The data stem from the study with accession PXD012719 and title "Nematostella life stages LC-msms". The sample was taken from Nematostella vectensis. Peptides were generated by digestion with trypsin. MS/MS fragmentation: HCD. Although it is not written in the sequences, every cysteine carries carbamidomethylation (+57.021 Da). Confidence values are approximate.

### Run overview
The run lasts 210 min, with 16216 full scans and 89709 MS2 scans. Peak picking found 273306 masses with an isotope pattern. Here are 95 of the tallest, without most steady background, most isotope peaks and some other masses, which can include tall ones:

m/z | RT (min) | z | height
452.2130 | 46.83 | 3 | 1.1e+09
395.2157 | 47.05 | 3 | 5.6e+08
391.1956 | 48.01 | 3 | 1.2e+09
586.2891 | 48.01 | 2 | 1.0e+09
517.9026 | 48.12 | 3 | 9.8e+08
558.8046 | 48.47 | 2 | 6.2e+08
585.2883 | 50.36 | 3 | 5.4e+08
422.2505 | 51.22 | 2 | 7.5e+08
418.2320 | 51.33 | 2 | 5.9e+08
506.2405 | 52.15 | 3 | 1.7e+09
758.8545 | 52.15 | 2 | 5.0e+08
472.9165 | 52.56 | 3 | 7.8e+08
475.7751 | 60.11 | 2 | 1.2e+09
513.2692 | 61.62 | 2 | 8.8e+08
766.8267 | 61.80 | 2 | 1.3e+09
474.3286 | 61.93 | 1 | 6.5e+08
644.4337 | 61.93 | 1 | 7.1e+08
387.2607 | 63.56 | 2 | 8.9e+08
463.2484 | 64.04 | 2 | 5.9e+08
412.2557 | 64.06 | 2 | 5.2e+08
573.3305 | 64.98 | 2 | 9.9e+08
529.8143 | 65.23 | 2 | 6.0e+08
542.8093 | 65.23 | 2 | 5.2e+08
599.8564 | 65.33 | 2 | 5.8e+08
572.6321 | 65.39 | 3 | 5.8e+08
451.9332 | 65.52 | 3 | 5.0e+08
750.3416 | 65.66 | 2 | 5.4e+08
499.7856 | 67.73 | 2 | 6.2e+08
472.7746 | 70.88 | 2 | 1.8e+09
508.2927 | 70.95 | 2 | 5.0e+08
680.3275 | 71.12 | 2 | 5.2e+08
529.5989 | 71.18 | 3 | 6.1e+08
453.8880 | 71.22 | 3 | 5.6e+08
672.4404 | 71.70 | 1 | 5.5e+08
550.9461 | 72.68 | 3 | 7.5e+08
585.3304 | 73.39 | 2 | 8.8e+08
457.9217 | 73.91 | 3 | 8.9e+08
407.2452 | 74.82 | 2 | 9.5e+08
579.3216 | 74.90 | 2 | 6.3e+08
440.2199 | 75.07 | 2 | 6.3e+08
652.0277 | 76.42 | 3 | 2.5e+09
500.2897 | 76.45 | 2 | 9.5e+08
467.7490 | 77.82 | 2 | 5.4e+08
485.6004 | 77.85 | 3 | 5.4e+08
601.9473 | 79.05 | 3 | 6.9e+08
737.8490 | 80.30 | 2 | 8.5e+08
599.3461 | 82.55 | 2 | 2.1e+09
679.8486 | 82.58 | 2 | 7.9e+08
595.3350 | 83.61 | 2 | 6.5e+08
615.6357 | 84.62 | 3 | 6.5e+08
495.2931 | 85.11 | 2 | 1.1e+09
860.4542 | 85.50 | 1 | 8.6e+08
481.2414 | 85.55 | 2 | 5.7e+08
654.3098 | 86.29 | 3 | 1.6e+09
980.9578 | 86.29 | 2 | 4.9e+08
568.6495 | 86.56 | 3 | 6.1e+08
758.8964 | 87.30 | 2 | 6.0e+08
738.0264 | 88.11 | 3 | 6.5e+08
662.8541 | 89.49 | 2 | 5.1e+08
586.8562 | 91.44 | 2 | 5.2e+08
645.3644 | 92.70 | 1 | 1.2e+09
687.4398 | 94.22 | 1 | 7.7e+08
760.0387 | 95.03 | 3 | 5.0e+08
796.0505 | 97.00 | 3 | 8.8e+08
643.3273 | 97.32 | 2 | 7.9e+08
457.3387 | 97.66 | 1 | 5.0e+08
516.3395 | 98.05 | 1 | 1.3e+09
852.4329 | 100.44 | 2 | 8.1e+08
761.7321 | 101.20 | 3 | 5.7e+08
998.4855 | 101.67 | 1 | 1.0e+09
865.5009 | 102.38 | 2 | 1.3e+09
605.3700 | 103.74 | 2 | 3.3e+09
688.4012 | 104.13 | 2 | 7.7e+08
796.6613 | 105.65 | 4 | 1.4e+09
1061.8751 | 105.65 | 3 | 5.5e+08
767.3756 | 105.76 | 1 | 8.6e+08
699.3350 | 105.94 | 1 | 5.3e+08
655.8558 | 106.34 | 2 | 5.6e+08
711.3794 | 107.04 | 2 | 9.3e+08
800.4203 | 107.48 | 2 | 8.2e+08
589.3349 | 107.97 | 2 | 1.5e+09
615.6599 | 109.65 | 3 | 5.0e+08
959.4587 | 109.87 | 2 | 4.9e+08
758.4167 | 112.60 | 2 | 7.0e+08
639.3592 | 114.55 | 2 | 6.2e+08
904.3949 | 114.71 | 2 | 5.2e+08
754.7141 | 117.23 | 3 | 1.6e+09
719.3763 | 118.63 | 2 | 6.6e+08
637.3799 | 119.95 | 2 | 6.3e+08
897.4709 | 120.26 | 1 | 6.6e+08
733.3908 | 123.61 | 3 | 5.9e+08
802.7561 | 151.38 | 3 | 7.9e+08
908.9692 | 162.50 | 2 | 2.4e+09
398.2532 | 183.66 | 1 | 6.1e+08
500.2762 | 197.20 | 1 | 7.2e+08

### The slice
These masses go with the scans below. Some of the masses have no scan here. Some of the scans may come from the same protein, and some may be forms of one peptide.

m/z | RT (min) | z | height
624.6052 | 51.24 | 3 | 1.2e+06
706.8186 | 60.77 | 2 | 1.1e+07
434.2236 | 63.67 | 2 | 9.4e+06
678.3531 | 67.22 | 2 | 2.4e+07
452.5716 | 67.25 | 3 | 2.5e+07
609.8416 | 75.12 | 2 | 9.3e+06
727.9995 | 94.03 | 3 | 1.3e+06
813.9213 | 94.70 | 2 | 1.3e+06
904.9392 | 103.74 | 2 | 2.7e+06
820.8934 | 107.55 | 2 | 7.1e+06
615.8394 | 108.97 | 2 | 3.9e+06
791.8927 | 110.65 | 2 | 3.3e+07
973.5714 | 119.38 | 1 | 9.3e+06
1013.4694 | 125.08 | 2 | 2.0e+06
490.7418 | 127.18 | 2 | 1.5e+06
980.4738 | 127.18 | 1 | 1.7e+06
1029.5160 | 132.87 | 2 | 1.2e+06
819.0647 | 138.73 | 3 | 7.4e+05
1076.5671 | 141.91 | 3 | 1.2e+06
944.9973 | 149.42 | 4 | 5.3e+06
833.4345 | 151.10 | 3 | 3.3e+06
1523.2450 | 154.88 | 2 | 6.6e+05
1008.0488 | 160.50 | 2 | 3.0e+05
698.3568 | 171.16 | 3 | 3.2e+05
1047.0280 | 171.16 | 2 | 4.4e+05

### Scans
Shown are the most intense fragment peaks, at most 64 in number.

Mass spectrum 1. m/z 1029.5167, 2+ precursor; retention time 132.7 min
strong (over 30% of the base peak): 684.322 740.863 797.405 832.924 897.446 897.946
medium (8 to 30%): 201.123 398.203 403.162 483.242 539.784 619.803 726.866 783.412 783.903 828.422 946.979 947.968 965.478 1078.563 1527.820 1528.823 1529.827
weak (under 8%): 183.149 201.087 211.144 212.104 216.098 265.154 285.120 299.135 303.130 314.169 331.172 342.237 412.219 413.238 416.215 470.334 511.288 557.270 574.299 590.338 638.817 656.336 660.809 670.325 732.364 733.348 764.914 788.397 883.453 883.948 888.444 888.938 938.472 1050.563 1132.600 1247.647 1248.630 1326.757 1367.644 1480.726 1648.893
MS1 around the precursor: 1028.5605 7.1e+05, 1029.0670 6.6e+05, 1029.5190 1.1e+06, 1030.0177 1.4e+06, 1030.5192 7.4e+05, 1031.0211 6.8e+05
Matched peaks: 265.154 y(2) | 331.172 b(3) | 557.270 b(5) | 656.336 b(6) | 828.422 b(8) | 965.478 b(9) | 483.242 b(9)++ | 1078.563 b(10) | 539.784 b(10)++ | 619.803 b(11)++ | 1367.644 b(12) | 684.322 b(12)++ | 1480.726 b(13) | 740.863 b(13)++ | 797.405 b(14)++ | 832.924 b(15)++ | 897.446 b(16)++ | 946.979 b(17)++ | 788.397 b(14)-H2O++ | 888.444 b(16)-H2O++ | 888.938 b(16)-NH3++ | 938.472 b(17)-NH3++ | 1050.563 a(10) | 201.087 AE internal | 314.169 LAE internal | 403.162 LCE internal | 413.238 LAEV internal | 897.946 b(16)++ isotope
Likeliest peptide: SSRPEVATHLCELLAEVF, 0.99
Source protein: AP-2 complex subunit alpha (NEMVEDRAFT_v1g236331, A7RH33)

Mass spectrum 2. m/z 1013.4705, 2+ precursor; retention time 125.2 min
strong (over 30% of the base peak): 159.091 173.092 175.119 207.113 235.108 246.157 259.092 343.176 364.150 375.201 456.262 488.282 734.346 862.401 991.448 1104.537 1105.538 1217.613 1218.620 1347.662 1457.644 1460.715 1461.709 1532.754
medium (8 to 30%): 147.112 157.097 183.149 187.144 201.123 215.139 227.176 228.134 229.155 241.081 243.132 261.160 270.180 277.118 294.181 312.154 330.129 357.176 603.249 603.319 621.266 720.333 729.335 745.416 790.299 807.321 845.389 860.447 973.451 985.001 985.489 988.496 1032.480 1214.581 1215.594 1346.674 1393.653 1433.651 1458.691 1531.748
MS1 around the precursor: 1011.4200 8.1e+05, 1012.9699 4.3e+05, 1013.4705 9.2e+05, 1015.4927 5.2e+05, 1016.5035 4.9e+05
Matched peaks: 175.119 y(1) | 246.157 y(2) | 375.201 y(3) | 488.282 y(4) | 603.319 y(5) | 734.346 y(6) | 862.401 y(7) | 991.448 y(8) | 1104.537 y(9) | 1217.613 y(10) | 1346.674 y(11) | 1460.715 y(12) | 1531.748 y(13) | 235.108 b(2) | 364.150 b(3) | 807.321 b(7) | 845.389 y(7)-NH3 | 973.451 y(8)-H2O | 790.299 b(7)-NH3 | 207.113 a(2) | 215.139 EL-CO internal | 227.176 LL internal | 241.081 EE-H2O internal | 243.132 EL internal | 259.092 EE internal | 277.118 FE internal | 330.129 EEA internal | 357.176 NEL internal | 1105.538 y(9) isotope | 1218.620 y(10) isotope | 1461.709 y(12) isotope | 1532.754 y(13) isotope
Likeliest peptide: SFEEANELLEQMDLEAR as its M+2 isotope, 0.99
Source protein: Vesicle transport through interaction with t-SNAREs homolog 1A (NEMVEDRAFT_v1g132347, A7SUK0)

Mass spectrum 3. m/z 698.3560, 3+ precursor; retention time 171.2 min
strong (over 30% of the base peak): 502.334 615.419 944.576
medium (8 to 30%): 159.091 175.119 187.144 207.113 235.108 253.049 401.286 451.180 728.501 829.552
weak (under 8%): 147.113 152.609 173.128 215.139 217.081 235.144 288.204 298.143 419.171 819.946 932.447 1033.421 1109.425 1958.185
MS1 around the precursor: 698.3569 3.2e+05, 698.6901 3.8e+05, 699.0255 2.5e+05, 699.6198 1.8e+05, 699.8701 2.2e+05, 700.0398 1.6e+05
Matched peaks: 175.119 y(1) | 288.204 y(2) | 401.286 y(3) | 502.334 y(4) | 615.419 y(5) | 728.501 y(6) | 829.552 y(7) | 944.576 y(8) | 235.108 b(2) | 451.180 b(4) | 207.113 a(2) | 187.144 TI-CO internal | 215.139 TI internal | 217.081 TD internal | 159.091 imm. W
Likeliest peptide: YATDYSWYVDTILTLIR, 0.99
Source protein: AP-2 complex subunit alpha (NEMVEDRAFT_v1g236331, A7RH33)

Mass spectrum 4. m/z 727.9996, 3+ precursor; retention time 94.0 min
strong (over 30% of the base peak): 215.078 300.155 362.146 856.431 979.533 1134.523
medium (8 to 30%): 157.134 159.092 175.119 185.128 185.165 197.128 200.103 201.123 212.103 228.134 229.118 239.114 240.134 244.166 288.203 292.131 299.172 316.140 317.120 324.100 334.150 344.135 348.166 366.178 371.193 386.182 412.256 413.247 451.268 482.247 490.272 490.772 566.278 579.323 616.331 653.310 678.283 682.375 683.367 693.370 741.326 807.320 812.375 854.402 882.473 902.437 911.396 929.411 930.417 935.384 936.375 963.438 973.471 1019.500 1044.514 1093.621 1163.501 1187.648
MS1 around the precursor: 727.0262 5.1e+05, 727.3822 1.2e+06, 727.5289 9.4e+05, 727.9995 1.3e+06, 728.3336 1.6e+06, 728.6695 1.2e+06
Matched peaks: 175.119 y(1) | 288.203 y(2) | 451.268 y(3) | 579.323 y(4) | 693.370 y(5) | 856.431 y(6) | 1019.500 y(7) | 1134.523 y(8) | 239.114 b(2) | 386.182 b(3) | 678.283 b(5) | 935.384 b(7) | 1163.501 b(9) | 963.438 y(14)-H2O++ | 371.193 EQI internal
Likeliest peptide: THFYEEQIDYYNQYIR, 0.99
Source protein: Ras-GAP domain-containing protein (NEMVEDRAFT_v1g218988, A7SXE3)

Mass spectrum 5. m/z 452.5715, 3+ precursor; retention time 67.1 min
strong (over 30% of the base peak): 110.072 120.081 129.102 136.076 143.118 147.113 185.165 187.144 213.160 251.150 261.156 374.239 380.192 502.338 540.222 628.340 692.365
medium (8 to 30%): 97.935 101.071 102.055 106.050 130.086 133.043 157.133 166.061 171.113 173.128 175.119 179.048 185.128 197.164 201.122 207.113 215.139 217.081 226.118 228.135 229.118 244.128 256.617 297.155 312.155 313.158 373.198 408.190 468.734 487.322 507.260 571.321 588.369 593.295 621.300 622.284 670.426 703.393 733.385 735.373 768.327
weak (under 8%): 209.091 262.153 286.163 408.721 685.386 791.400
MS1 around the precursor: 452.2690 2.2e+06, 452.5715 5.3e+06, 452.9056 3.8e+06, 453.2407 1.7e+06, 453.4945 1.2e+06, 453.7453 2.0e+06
Matched peaks: 147.113 y(1) | 261.156 y(2) | 374.239 y(3) | 487.322 y(4) | 588.369 y(5) | 703.393 y(6) | 251.150 b(2) | 380.192 b(3) | 540.222 b(4) | 768.327 b(6) | 129.102 y(1)-H2O | 130.086 y(1)-NH3 | 244.128 y(2)-NH3 | 685.386 y(6)-H2O | 102.055 imm. E | 110.072 imm. H | 133.043 imm. C(cam)
Likeliest peptide: LHECLDTILNK, 0.99
Source protein: AP-2 complex subunit alpha (NEMVEDRAFT_v1g236331, A7RH33)

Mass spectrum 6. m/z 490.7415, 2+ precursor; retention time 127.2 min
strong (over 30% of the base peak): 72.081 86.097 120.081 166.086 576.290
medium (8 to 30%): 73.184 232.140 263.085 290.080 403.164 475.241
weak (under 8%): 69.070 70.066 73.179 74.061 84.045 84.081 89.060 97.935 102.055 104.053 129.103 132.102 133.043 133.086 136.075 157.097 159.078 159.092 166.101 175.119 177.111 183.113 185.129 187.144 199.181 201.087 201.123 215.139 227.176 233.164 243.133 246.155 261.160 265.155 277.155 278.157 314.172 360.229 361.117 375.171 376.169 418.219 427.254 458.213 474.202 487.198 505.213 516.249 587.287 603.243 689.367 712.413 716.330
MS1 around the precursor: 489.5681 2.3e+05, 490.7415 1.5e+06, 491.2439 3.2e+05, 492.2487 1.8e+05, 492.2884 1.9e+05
Matched peaks: 166.086 y(1) | 265.155 y(2) | 290.080 b(2) | 403.164 b(3) | 516.249 b(4) | 587.287 b(5) | 716.330 b(6) | 133.043 a(1) | 375.171 a(3) | 185.129 LA internal | 199.181 LL-CO internal | 201.087 AE internal | 215.139 EL-CO internal | 227.176 LL internal | 243.133 EL internal | 314.172 LAE internal | 427.254 ELLA internal | 72.081 imm. V | 84.045 imm. E-H2O | 86.097 imm. L/I | 102.055 imm. E | 120.081 imm. F
Likeliest peptide: CELLAEVF, 0.95
Source protein: AP-2 complex subunit alpha (NEMVEDRAFT_v1g236331, A7RH33)

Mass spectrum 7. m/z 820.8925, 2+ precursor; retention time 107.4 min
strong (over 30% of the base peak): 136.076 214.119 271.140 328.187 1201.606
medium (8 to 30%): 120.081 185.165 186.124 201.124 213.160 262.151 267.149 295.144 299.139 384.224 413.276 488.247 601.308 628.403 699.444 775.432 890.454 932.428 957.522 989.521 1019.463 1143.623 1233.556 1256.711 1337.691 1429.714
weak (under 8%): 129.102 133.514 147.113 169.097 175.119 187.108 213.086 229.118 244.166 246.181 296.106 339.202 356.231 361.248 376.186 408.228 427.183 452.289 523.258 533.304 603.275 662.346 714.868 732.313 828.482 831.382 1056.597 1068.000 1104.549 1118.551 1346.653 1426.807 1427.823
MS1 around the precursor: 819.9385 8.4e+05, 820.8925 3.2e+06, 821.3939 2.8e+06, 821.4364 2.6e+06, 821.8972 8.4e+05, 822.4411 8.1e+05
Matched peaks: 175.119 y(1) | 262.151 y(2) | 488.247 y(4) | 603.275 y(5) | 732.313 y(6) | 831.382 y(7) | 932.428 y(8) | 1019.463 y(9) | 1233.556 y(11) | 1346.653 y(12) | 295.144 b(2) | 408.228 b(3) | 523.258 b(4) | 267.149 a(2) | 328.187 LDV internal | 376.186 FLD internal | 120.081 imm. F
Likeliest peptide: FFLDVSTVEDPESR, 0.99
Source protein: Ras-GAP domain-containing protein (NEMVEDRAFT_v1g218988, A7SXE3)

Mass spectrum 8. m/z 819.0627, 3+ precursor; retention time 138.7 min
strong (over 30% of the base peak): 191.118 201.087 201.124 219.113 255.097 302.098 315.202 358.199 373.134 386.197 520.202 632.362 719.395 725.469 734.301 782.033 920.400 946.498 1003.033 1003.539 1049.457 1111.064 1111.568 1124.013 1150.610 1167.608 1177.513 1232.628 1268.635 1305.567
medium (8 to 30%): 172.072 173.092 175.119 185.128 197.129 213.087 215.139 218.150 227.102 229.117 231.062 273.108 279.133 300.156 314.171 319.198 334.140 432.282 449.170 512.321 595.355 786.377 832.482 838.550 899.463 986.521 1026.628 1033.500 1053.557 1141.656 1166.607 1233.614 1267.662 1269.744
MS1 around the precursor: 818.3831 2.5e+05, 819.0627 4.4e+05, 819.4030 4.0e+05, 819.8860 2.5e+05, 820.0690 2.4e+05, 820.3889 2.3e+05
Matched peaks: 218.150 y(2) | 319.198 y(3) | 432.282 y(4) | 632.362 y(6) | 719.395 y(7) | 832.482 y(8) | 1003.539 y(10) | 1150.610 y(11) | 273.108 b(2) | 386.197 b(3) | 1049.457 b(8) | 1177.513 b(9) | 1305.567 b(10) | 201.124 y(2)-NH3 | 986.521 y(10)-NH3 | 255.097 b(2)-H2O | 358.199 a(3) | 314.171 AEI internal
Likeliest peptide: (ac)-TELFSHYEQQFGNLSAEITAK, 0.99
Source protein: Vesicle transport through interaction with t-SNAREs homolog 1A (NEMVEDRAFT_v1g132347, A7SUK0)

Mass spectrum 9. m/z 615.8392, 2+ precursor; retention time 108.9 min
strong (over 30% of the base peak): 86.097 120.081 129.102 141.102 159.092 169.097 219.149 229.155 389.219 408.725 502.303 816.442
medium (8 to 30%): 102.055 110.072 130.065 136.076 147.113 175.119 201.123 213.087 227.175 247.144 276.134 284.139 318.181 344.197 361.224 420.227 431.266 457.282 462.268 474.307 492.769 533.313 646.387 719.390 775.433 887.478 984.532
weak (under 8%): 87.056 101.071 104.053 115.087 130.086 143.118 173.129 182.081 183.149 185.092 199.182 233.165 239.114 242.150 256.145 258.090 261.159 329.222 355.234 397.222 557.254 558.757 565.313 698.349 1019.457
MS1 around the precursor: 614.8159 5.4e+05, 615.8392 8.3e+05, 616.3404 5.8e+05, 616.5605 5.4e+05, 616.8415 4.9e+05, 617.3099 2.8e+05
Matched peaks: 147.113 y(1) | 420.227 y(3) | 533.313 y(4) | 719.390 y(5) | 816.442 y(6) | 408.725 y(6)++ | 887.478 y(7) | 984.532 y(8) | 492.769 y(8)++ | 247.144 b(2) | 344.197 b(3) | 129.102 y(1)-H2O | 130.086 y(1)-NH3 | 397.222 b(4)-H2O | 219.149 a(2) | 141.102 PA-CO internal | 169.097 PA internal | 256.145 PW-CO internal | 284.139 PW internal | 557.254 PWLC internal | 565.313 PAPWL internal | 86.097 imm. L/I | 120.081 imm. F | 159.092 imm. W
Likeliest peptide: FVPAPWLCIK, 0.99
Source protein: AP-2 complex subunit alpha (NEMVEDRAFT_v1g236331, A7RH33)

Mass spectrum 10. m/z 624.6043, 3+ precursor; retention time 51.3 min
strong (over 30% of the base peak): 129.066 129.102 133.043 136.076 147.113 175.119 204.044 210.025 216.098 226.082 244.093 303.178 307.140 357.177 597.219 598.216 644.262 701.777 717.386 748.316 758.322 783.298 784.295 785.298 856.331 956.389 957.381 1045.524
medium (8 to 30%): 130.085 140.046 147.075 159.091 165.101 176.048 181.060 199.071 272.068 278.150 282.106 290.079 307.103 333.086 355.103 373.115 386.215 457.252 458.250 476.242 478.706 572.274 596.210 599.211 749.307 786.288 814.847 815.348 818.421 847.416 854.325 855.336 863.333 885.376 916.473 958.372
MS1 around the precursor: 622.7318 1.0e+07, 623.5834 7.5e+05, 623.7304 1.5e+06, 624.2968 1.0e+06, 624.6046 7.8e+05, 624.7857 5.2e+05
Matched peaks: 175.119 y(1) | 303.178 y(2) | 748.316 y(6) | 885.376 y(7) | 478.706 y(8)++ | 644.262 y(11)++ | 701.777 y(12)++ | 758.322 y(13)++ | 814.847 y(14)++ | 244.093 b(2) | 357.177 b(3) | 749.307 y(13)-H2O++ | 226.082 b(2)-H2O | 216.098 a(2) | 815.348 y(14)++ isotope
Likeliest peptide: NELLDSEDAHNSEDQR, 0.99
Source protein: Vesicle transport through interaction with t-SNAREs homolog 1A (NEMVEDRAFT_v1g132347, A7SUK0)

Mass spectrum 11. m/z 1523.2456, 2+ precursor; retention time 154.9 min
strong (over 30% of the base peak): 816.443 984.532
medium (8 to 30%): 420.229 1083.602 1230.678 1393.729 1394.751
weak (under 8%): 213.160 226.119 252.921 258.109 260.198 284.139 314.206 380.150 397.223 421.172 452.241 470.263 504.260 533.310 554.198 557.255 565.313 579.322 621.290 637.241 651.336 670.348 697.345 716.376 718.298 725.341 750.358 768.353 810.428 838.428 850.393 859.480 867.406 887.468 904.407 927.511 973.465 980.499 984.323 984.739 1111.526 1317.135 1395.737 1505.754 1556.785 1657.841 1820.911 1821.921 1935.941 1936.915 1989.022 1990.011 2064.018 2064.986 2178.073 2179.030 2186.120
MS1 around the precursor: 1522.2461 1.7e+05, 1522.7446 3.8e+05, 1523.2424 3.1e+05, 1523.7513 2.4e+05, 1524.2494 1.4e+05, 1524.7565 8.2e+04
Matched peaks: 260.198 y(2) | 420.229 y(3) | 533.310 y(4) | 816.443 y(6) | 887.468 y(7) | 984.532 y(8) | 1083.602 y(9) | 1230.678 y(10) | 1393.729 y(11) | 1556.785 y(12) | 1657.841 y(13) | 1820.911 y(14) | 1935.941 y(15) | 2064.018 y(16) | 213.160 b(2) | 314.206 b(3) | 651.336 b(6) | 867.406 b(8) | 980.499 b(9) | 470.263 b(5)-H2O | 284.139 PW internal | 397.223 PWL internal | 557.255 PWLC internal | 565.313 PAPWL internal | 725.341 PAPWLC internal | 1821.921 y(14) isotope
Likeliest peptide: IVTSSYTDLQDYTYYFVPAPWLCIK as its M+2 isotope, 0.85; IVTSSYTDLQ(deam)DYTYYFVPAPWLCIK as its M+1 isotope, 0.15
Deamidation and a 13C precursor both add about 1 Da.
Source protein: AP-2 complex subunit alpha (NEMVEDRAFT_v1g236331, A7RH33)

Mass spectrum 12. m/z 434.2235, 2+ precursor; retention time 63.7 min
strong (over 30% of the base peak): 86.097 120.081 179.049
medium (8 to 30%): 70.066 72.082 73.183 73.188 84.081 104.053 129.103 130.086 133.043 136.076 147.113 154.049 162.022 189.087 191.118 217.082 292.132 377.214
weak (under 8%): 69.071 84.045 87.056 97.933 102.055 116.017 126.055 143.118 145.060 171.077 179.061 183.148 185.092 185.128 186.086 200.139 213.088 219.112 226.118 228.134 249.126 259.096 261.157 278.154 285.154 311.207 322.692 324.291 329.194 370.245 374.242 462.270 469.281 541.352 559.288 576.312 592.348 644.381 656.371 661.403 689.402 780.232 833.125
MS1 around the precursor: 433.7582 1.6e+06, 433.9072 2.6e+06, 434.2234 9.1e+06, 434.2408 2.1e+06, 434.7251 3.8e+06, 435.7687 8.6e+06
Matched peaks: 179.049 y(1) | 292.132 y(2) | 462.270 b(4) | 576.312 b(5) | 689.402 b(6) | 559.288 b(5)-NH3 | 661.403 a(6) | 285.154 GLN internal | 84.081 imm. K-NH3 | 86.097 imm. L/I | 87.056 imm. N | 133.043 imm. C(cam) | 136.076 imm. Y
Likeliest peptide: KYGLNIC, 0.75
Source protein: Small ribosomal subunit protein uS14 (NEMVEDRAFT_v1g229213, A7S249), if the peptide is right

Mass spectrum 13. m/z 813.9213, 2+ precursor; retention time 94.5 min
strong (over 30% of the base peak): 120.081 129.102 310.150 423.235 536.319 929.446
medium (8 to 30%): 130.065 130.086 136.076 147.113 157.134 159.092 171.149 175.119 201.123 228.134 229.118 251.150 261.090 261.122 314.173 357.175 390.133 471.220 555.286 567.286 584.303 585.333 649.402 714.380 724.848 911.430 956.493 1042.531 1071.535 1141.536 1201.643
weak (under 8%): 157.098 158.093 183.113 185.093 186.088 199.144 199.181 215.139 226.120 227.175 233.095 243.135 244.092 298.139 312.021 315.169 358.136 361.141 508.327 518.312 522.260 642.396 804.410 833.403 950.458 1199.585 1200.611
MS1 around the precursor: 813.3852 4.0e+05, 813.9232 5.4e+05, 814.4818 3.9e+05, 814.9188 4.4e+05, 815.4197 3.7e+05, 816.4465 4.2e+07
Matched peaks: 175.119 y(1) | 929.446 y(8) | 1042.531 y(9) | 228.134 b(2) | 357.175 b(3) | 471.220 b(4) | 584.303 b(5) | 158.093 y(1)-NH3 | 911.430 y(8)-H2O | 804.410 precursor-H2O++ | 358.136 NEN internal | 159.092 imm. W
Likeliest peptide: LNENLLPPGEWTSR as its M+1 isotope, 0.85
Source protein: AP-2 complex subunit alpha (NEMVEDRAFT_v1g236331, A7RH33)

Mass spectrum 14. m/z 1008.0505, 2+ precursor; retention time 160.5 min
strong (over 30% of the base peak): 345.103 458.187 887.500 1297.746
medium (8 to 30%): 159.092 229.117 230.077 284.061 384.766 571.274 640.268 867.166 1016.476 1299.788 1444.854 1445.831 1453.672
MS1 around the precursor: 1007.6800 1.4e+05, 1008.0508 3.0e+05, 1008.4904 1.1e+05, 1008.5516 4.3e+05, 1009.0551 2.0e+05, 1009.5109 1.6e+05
Matched peaks: 887.500 y(8) | 1297.746 y(12) | 230.077 b(2) | 345.103 b(3) | 458.187 b(4) | 571.274 b(5) | 229.117 DL internal
Likeliest peptide: NDDLLFPSLLPAMLSQLK, 0.90
Source protein: Virilizer N-terminal domain-containing protein (NEMVEDRAFT_v1g205936, A7S2V5)

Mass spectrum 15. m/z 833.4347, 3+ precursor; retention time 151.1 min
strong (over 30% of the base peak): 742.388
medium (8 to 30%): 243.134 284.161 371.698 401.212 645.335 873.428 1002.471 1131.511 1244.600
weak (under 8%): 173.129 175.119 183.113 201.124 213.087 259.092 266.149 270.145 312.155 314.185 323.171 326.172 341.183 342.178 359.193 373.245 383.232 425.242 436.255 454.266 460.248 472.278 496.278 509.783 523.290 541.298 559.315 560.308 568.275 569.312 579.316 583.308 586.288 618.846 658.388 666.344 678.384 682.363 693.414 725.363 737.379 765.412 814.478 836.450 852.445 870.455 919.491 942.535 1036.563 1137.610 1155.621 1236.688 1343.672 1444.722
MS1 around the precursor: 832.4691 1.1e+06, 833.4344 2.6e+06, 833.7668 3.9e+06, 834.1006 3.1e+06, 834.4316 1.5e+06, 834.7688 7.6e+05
Matched peaks: 175.119 y(1) | 401.212 y(3) | 645.335 y(5) | 323.171 y(5)++ | 742.388 y(6) | 371.698 y(6)++ | 873.428 y(7) | 1002.471 y(8) | 1131.511 y(9) | 1244.600 y(10) | 1343.672 y(11) | 1444.722 y(12) | 201.124 b(2) | 472.278 b(5) | 559.315 b(6) | 870.455 b(9) | 1155.621 b(12) | 725.363 y(6)-NH3 | 183.113 b(2)-H2O | 284.161 b(3)-H2O | 383.232 b(4)-H2O | 454.266 b(5)-H2O | 541.298 b(6)-H2O | 852.445 b(9)-H2O | 1036.563 b(11)-H2O | 1137.610 b(12)-H2O | 1236.688 b(13)-H2O | 173.129 a(2) | 213.087 PD internal | 243.134 LE internal | 259.092 EE internal | 312.155 PDV internal | 359.193 STVA internal | 425.242 PDVL internal | 496.278 PDVLA internal | 568.275 PPFPE internal
Likeliest peptide: LSTVASPDVLATVLEEMPPFPER, 0.99
Source protein: AP-2 complex subunit alpha (NEMVEDRAFT_v1g236331, A7RH33)

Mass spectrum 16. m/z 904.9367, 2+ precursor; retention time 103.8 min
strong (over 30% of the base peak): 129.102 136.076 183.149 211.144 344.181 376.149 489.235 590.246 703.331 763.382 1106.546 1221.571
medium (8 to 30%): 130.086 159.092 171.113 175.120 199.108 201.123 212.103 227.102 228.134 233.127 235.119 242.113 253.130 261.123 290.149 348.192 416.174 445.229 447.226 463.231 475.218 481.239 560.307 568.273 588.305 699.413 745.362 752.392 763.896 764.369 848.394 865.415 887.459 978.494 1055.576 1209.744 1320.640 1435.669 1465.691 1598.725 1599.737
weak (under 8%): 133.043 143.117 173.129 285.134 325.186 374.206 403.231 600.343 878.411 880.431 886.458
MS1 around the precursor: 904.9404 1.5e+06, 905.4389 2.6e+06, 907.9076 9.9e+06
Matched peaks: 344.181 y(3) | 481.239 y(4) | 568.273 y(5) | 752.392 y(7) | 1106.546 y(10) | 1221.571 y(11) | 1320.640 y(12) | 1435.669 y(13) | 1598.725 y(14) | 848.394 y(15)++ | 211.144 b(2) | 374.206 b(3) | 489.235 b(4) | 588.305 b(5) | 703.331 b(6) | 1465.691 b(13) | 463.231 y(4)-H2O | 183.149 a(2) | 560.307 a(5) | 173.129 LS-CO internal | 199.108 PE-CO internal | 201.123 LS internal | 227.102 PE internal | 233.127 PY-CO internal | 235.119 HP internal | 261.123 PY internal | 376.149 PYD internal | 475.218 PYDV internal | 590.246 PYDVD internal | 136.076 imm. Y | 1599.737 y(14) isotope
Likeliest peptide: LPYDVDPEQALSHPEV, 0.99
Source protein: Ras-GAP domain-containing protein (NEMVEDRAFT_v1g218988, A7SXE3)

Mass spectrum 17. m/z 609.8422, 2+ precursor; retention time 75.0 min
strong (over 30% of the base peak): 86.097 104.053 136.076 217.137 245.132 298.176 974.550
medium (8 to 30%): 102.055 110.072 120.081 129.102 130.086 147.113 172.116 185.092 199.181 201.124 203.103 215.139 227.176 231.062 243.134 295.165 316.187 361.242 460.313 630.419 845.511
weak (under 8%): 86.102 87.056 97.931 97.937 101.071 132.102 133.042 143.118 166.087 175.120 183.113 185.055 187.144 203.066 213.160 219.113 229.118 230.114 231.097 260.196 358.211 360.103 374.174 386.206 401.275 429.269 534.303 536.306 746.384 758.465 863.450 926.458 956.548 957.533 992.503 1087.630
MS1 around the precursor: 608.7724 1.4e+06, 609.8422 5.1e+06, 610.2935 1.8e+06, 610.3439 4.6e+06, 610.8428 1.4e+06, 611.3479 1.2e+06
Matched peaks: 147.113 y(1) | 260.196 y(2) | 361.242 y(3) | 460.313 y(4) | 630.419 y(6) | 845.511 y(8) | 974.550 y(9) | 1087.630 y(10) | 245.132 b(2) | 374.174 b(3) | 129.102 y(1)-H2O | 130.086 y(1)-NH3 | 956.548 y(9)-H2O | 957.533 y(9)-NH3 | 217.137 a(2) | 183.113 VT-H2O internal | 187.144 TI-CO internal | 201.124 VT internal | 213.160 LV internal | 215.139 TI internal | 243.134 LE internal | 386.206 SQGL internal | 86.097 imm. L/I | 101.071 imm. Q | 102.055 imm. E | 104.053 imm. M
Likeliest peptide: MLESQGLVTIK, 0.99
Source protein: Ras-GAP domain-containing protein (NEMVEDRAFT_v1g218988, A7SXE3)

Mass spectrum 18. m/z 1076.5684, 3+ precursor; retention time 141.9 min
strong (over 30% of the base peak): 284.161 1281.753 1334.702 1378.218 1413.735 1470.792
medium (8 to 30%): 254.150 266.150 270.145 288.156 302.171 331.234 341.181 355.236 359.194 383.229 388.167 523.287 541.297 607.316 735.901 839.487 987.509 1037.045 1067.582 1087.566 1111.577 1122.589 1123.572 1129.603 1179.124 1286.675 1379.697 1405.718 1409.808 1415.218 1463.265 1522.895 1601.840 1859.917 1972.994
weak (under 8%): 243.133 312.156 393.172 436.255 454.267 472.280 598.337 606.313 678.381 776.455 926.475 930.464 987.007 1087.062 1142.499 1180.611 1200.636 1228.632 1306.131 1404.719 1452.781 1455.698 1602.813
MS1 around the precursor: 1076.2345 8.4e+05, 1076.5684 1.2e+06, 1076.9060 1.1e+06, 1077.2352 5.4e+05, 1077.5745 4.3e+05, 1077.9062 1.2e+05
Matched peaks: 331.234 y(3) | 1470.792 y(13) | 735.901 y(13)++ | 1601.840 y(14) | 1859.917 y(16) | 930.464 y(16)++ | 1972.994 y(17) | 987.007 y(17)++ | 1087.062 y(19)++ | 1122.589 y(20)++ | 1179.124 y(21)++ | 1334.702 y(24)++ | 1378.218 y(25)++ | 1413.735 y(26)++ | 1463.265 y(27)++ | 302.171 b(3) | 472.280 b(5) | 1452.781 y(13)-H2O | 1404.719 y(26)-H2O++ | 284.161 b(3)-H2O | 383.229 b(4)-H2O | 454.267 b(5)-H2O | 541.297 b(6)-H2O | 243.133 LE internal | 270.145 STV-H2O internal | 288.156 STV internal | 312.156 PDV internal | 359.194 STVA internal | 987.509 y(17)++ isotope | 1087.566 y(19)++ isotope
Likeliest peptide: LSTVASPDVLATVLEEMPPFPERESSILAK as its M+1 isotope, 0.90
Source protein: AP-2 complex subunit alpha (NEMVEDRAFT_v1g236331, A7RH33)

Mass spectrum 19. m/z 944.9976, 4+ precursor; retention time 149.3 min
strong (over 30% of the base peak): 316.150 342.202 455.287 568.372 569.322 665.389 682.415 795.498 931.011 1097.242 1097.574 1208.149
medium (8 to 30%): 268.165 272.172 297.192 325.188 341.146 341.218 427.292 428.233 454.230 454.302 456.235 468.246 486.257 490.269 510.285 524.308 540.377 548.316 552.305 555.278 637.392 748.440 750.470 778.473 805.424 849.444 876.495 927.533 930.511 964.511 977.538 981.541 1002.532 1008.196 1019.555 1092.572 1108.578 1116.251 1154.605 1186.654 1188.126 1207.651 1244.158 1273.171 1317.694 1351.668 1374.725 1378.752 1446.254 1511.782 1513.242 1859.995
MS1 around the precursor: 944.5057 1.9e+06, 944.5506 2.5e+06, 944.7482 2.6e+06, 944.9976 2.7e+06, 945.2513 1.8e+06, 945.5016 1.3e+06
Matched peaks: none
Likeliest peptide: unknown

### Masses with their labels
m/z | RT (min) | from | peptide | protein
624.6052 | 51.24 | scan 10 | NELLDSEDAHNSEDQR | Vesicle transport through interaction with t-SNAREs homolog 1A (A7SUK0)
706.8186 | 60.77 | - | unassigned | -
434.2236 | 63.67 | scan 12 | KYGLNIC (uncertain) | Small ribosomal subunit protein uS14 (A7S249), if the peptide is right
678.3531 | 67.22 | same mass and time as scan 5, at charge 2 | LHECLDTILNK | AP-2 complex subunit alpha (A7RH33)
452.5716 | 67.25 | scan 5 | LHECLDTILNK | AP-2 complex subunit alpha (A7RH33)
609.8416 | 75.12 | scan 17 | MLESQGLVTIK | Ras-GAP domain-containing protein (A7SXE3)
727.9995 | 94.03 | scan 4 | THFYEEQIDYYNQYIR | Ras-GAP domain-containing protein (A7SXE3)
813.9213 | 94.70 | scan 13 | LNENLLPPGEWTSR as its M+1 isotope | AP-2 complex subunit alpha (A7RH33)
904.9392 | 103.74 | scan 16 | LPYDVDPEQALSHPEV | Ras-GAP domain-containing protein (A7SXE3)
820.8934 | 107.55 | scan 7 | FFLDVSTVEDPESR | Ras-GAP domain-containing protein (A7SXE3)
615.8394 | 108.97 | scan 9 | FVPAPWLCIK | AP-2 complex subunit alpha (A7RH33)
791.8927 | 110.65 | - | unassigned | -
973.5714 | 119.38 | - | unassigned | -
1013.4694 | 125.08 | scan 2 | SFEEANELLEQMDLEAR as its M+2 isotope | Vesicle transport through interaction with t-SNAREs homolog 1A (A7SUK0)
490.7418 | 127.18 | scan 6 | CELLAEVF | AP-2 complex subunit alpha (A7RH33)
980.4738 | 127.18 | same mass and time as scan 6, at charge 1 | CELLAEVF | AP-2 complex subunit alpha (A7RH33)
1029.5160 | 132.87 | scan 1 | SSRPEVATHLCELLAEVF | AP-2 complex subunit alpha (A7RH33)
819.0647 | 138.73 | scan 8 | (ac)-TELFSHYEQQFGNLSAEITAK | Vesicle transport through interaction with t-SNAREs homolog 1A (A7SUK0)
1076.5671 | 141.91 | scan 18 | LSTVASPDVLATVLEEMPPFPERESSILAK as its M+1 isotope | AP-2 complex subunit alpha (A7RH33)
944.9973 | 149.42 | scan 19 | unassigned | -
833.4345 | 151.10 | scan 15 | LSTVASPDVLATVLEEMPPFPER | AP-2 complex subunit alpha (A7RH33)
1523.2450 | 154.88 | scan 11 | IVTSSYTDLQDYTYYFVPAPWLCIK as its M+2 isotope | AP-2 complex subunit alpha (A7RH33)
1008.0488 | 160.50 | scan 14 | NDDLLFPSLLPAMLSQLK | Virilizer N-terminal domain-containing protein (A7S2V5)
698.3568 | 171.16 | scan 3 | YATDYSWYVDTILTLIR | AP-2 complex subunit alpha (A7RH33)
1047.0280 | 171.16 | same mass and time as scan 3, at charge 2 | YATDYSWYVDTILTLIR | AP-2 complex subunit alpha (A7RH33)

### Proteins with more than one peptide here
- Scans 1, 3, 5, 6, 9, 11, 13, 15 and 18: 9 peptides of AP-2 complex subunit alpha (NEMVEDRAFT_v1g236331, A7RH33). These scans cover residues 177-190, 235-259, 279-289, 434-450, 585-614 and 926-943 of its 943 residues.
- Scans 2, 8 and 10: 3 peptides of Vesicle transport through interaction with t-SNAREs homolog 1A (NEMVEDRAFT_v1g132347, A7SUK0). These scans cover residues 2-22, 44-60 and 102-117 of its 189 residues.
- Scans 4, 7, 16 and 17: 4 peptides of Ras-GAP domain-containing protein (NEMVEDRAFT_v1g218988, A7SXE3). These scans cover residues 200-215, 353-366, 491-501 and 543-558 of its 794 residues.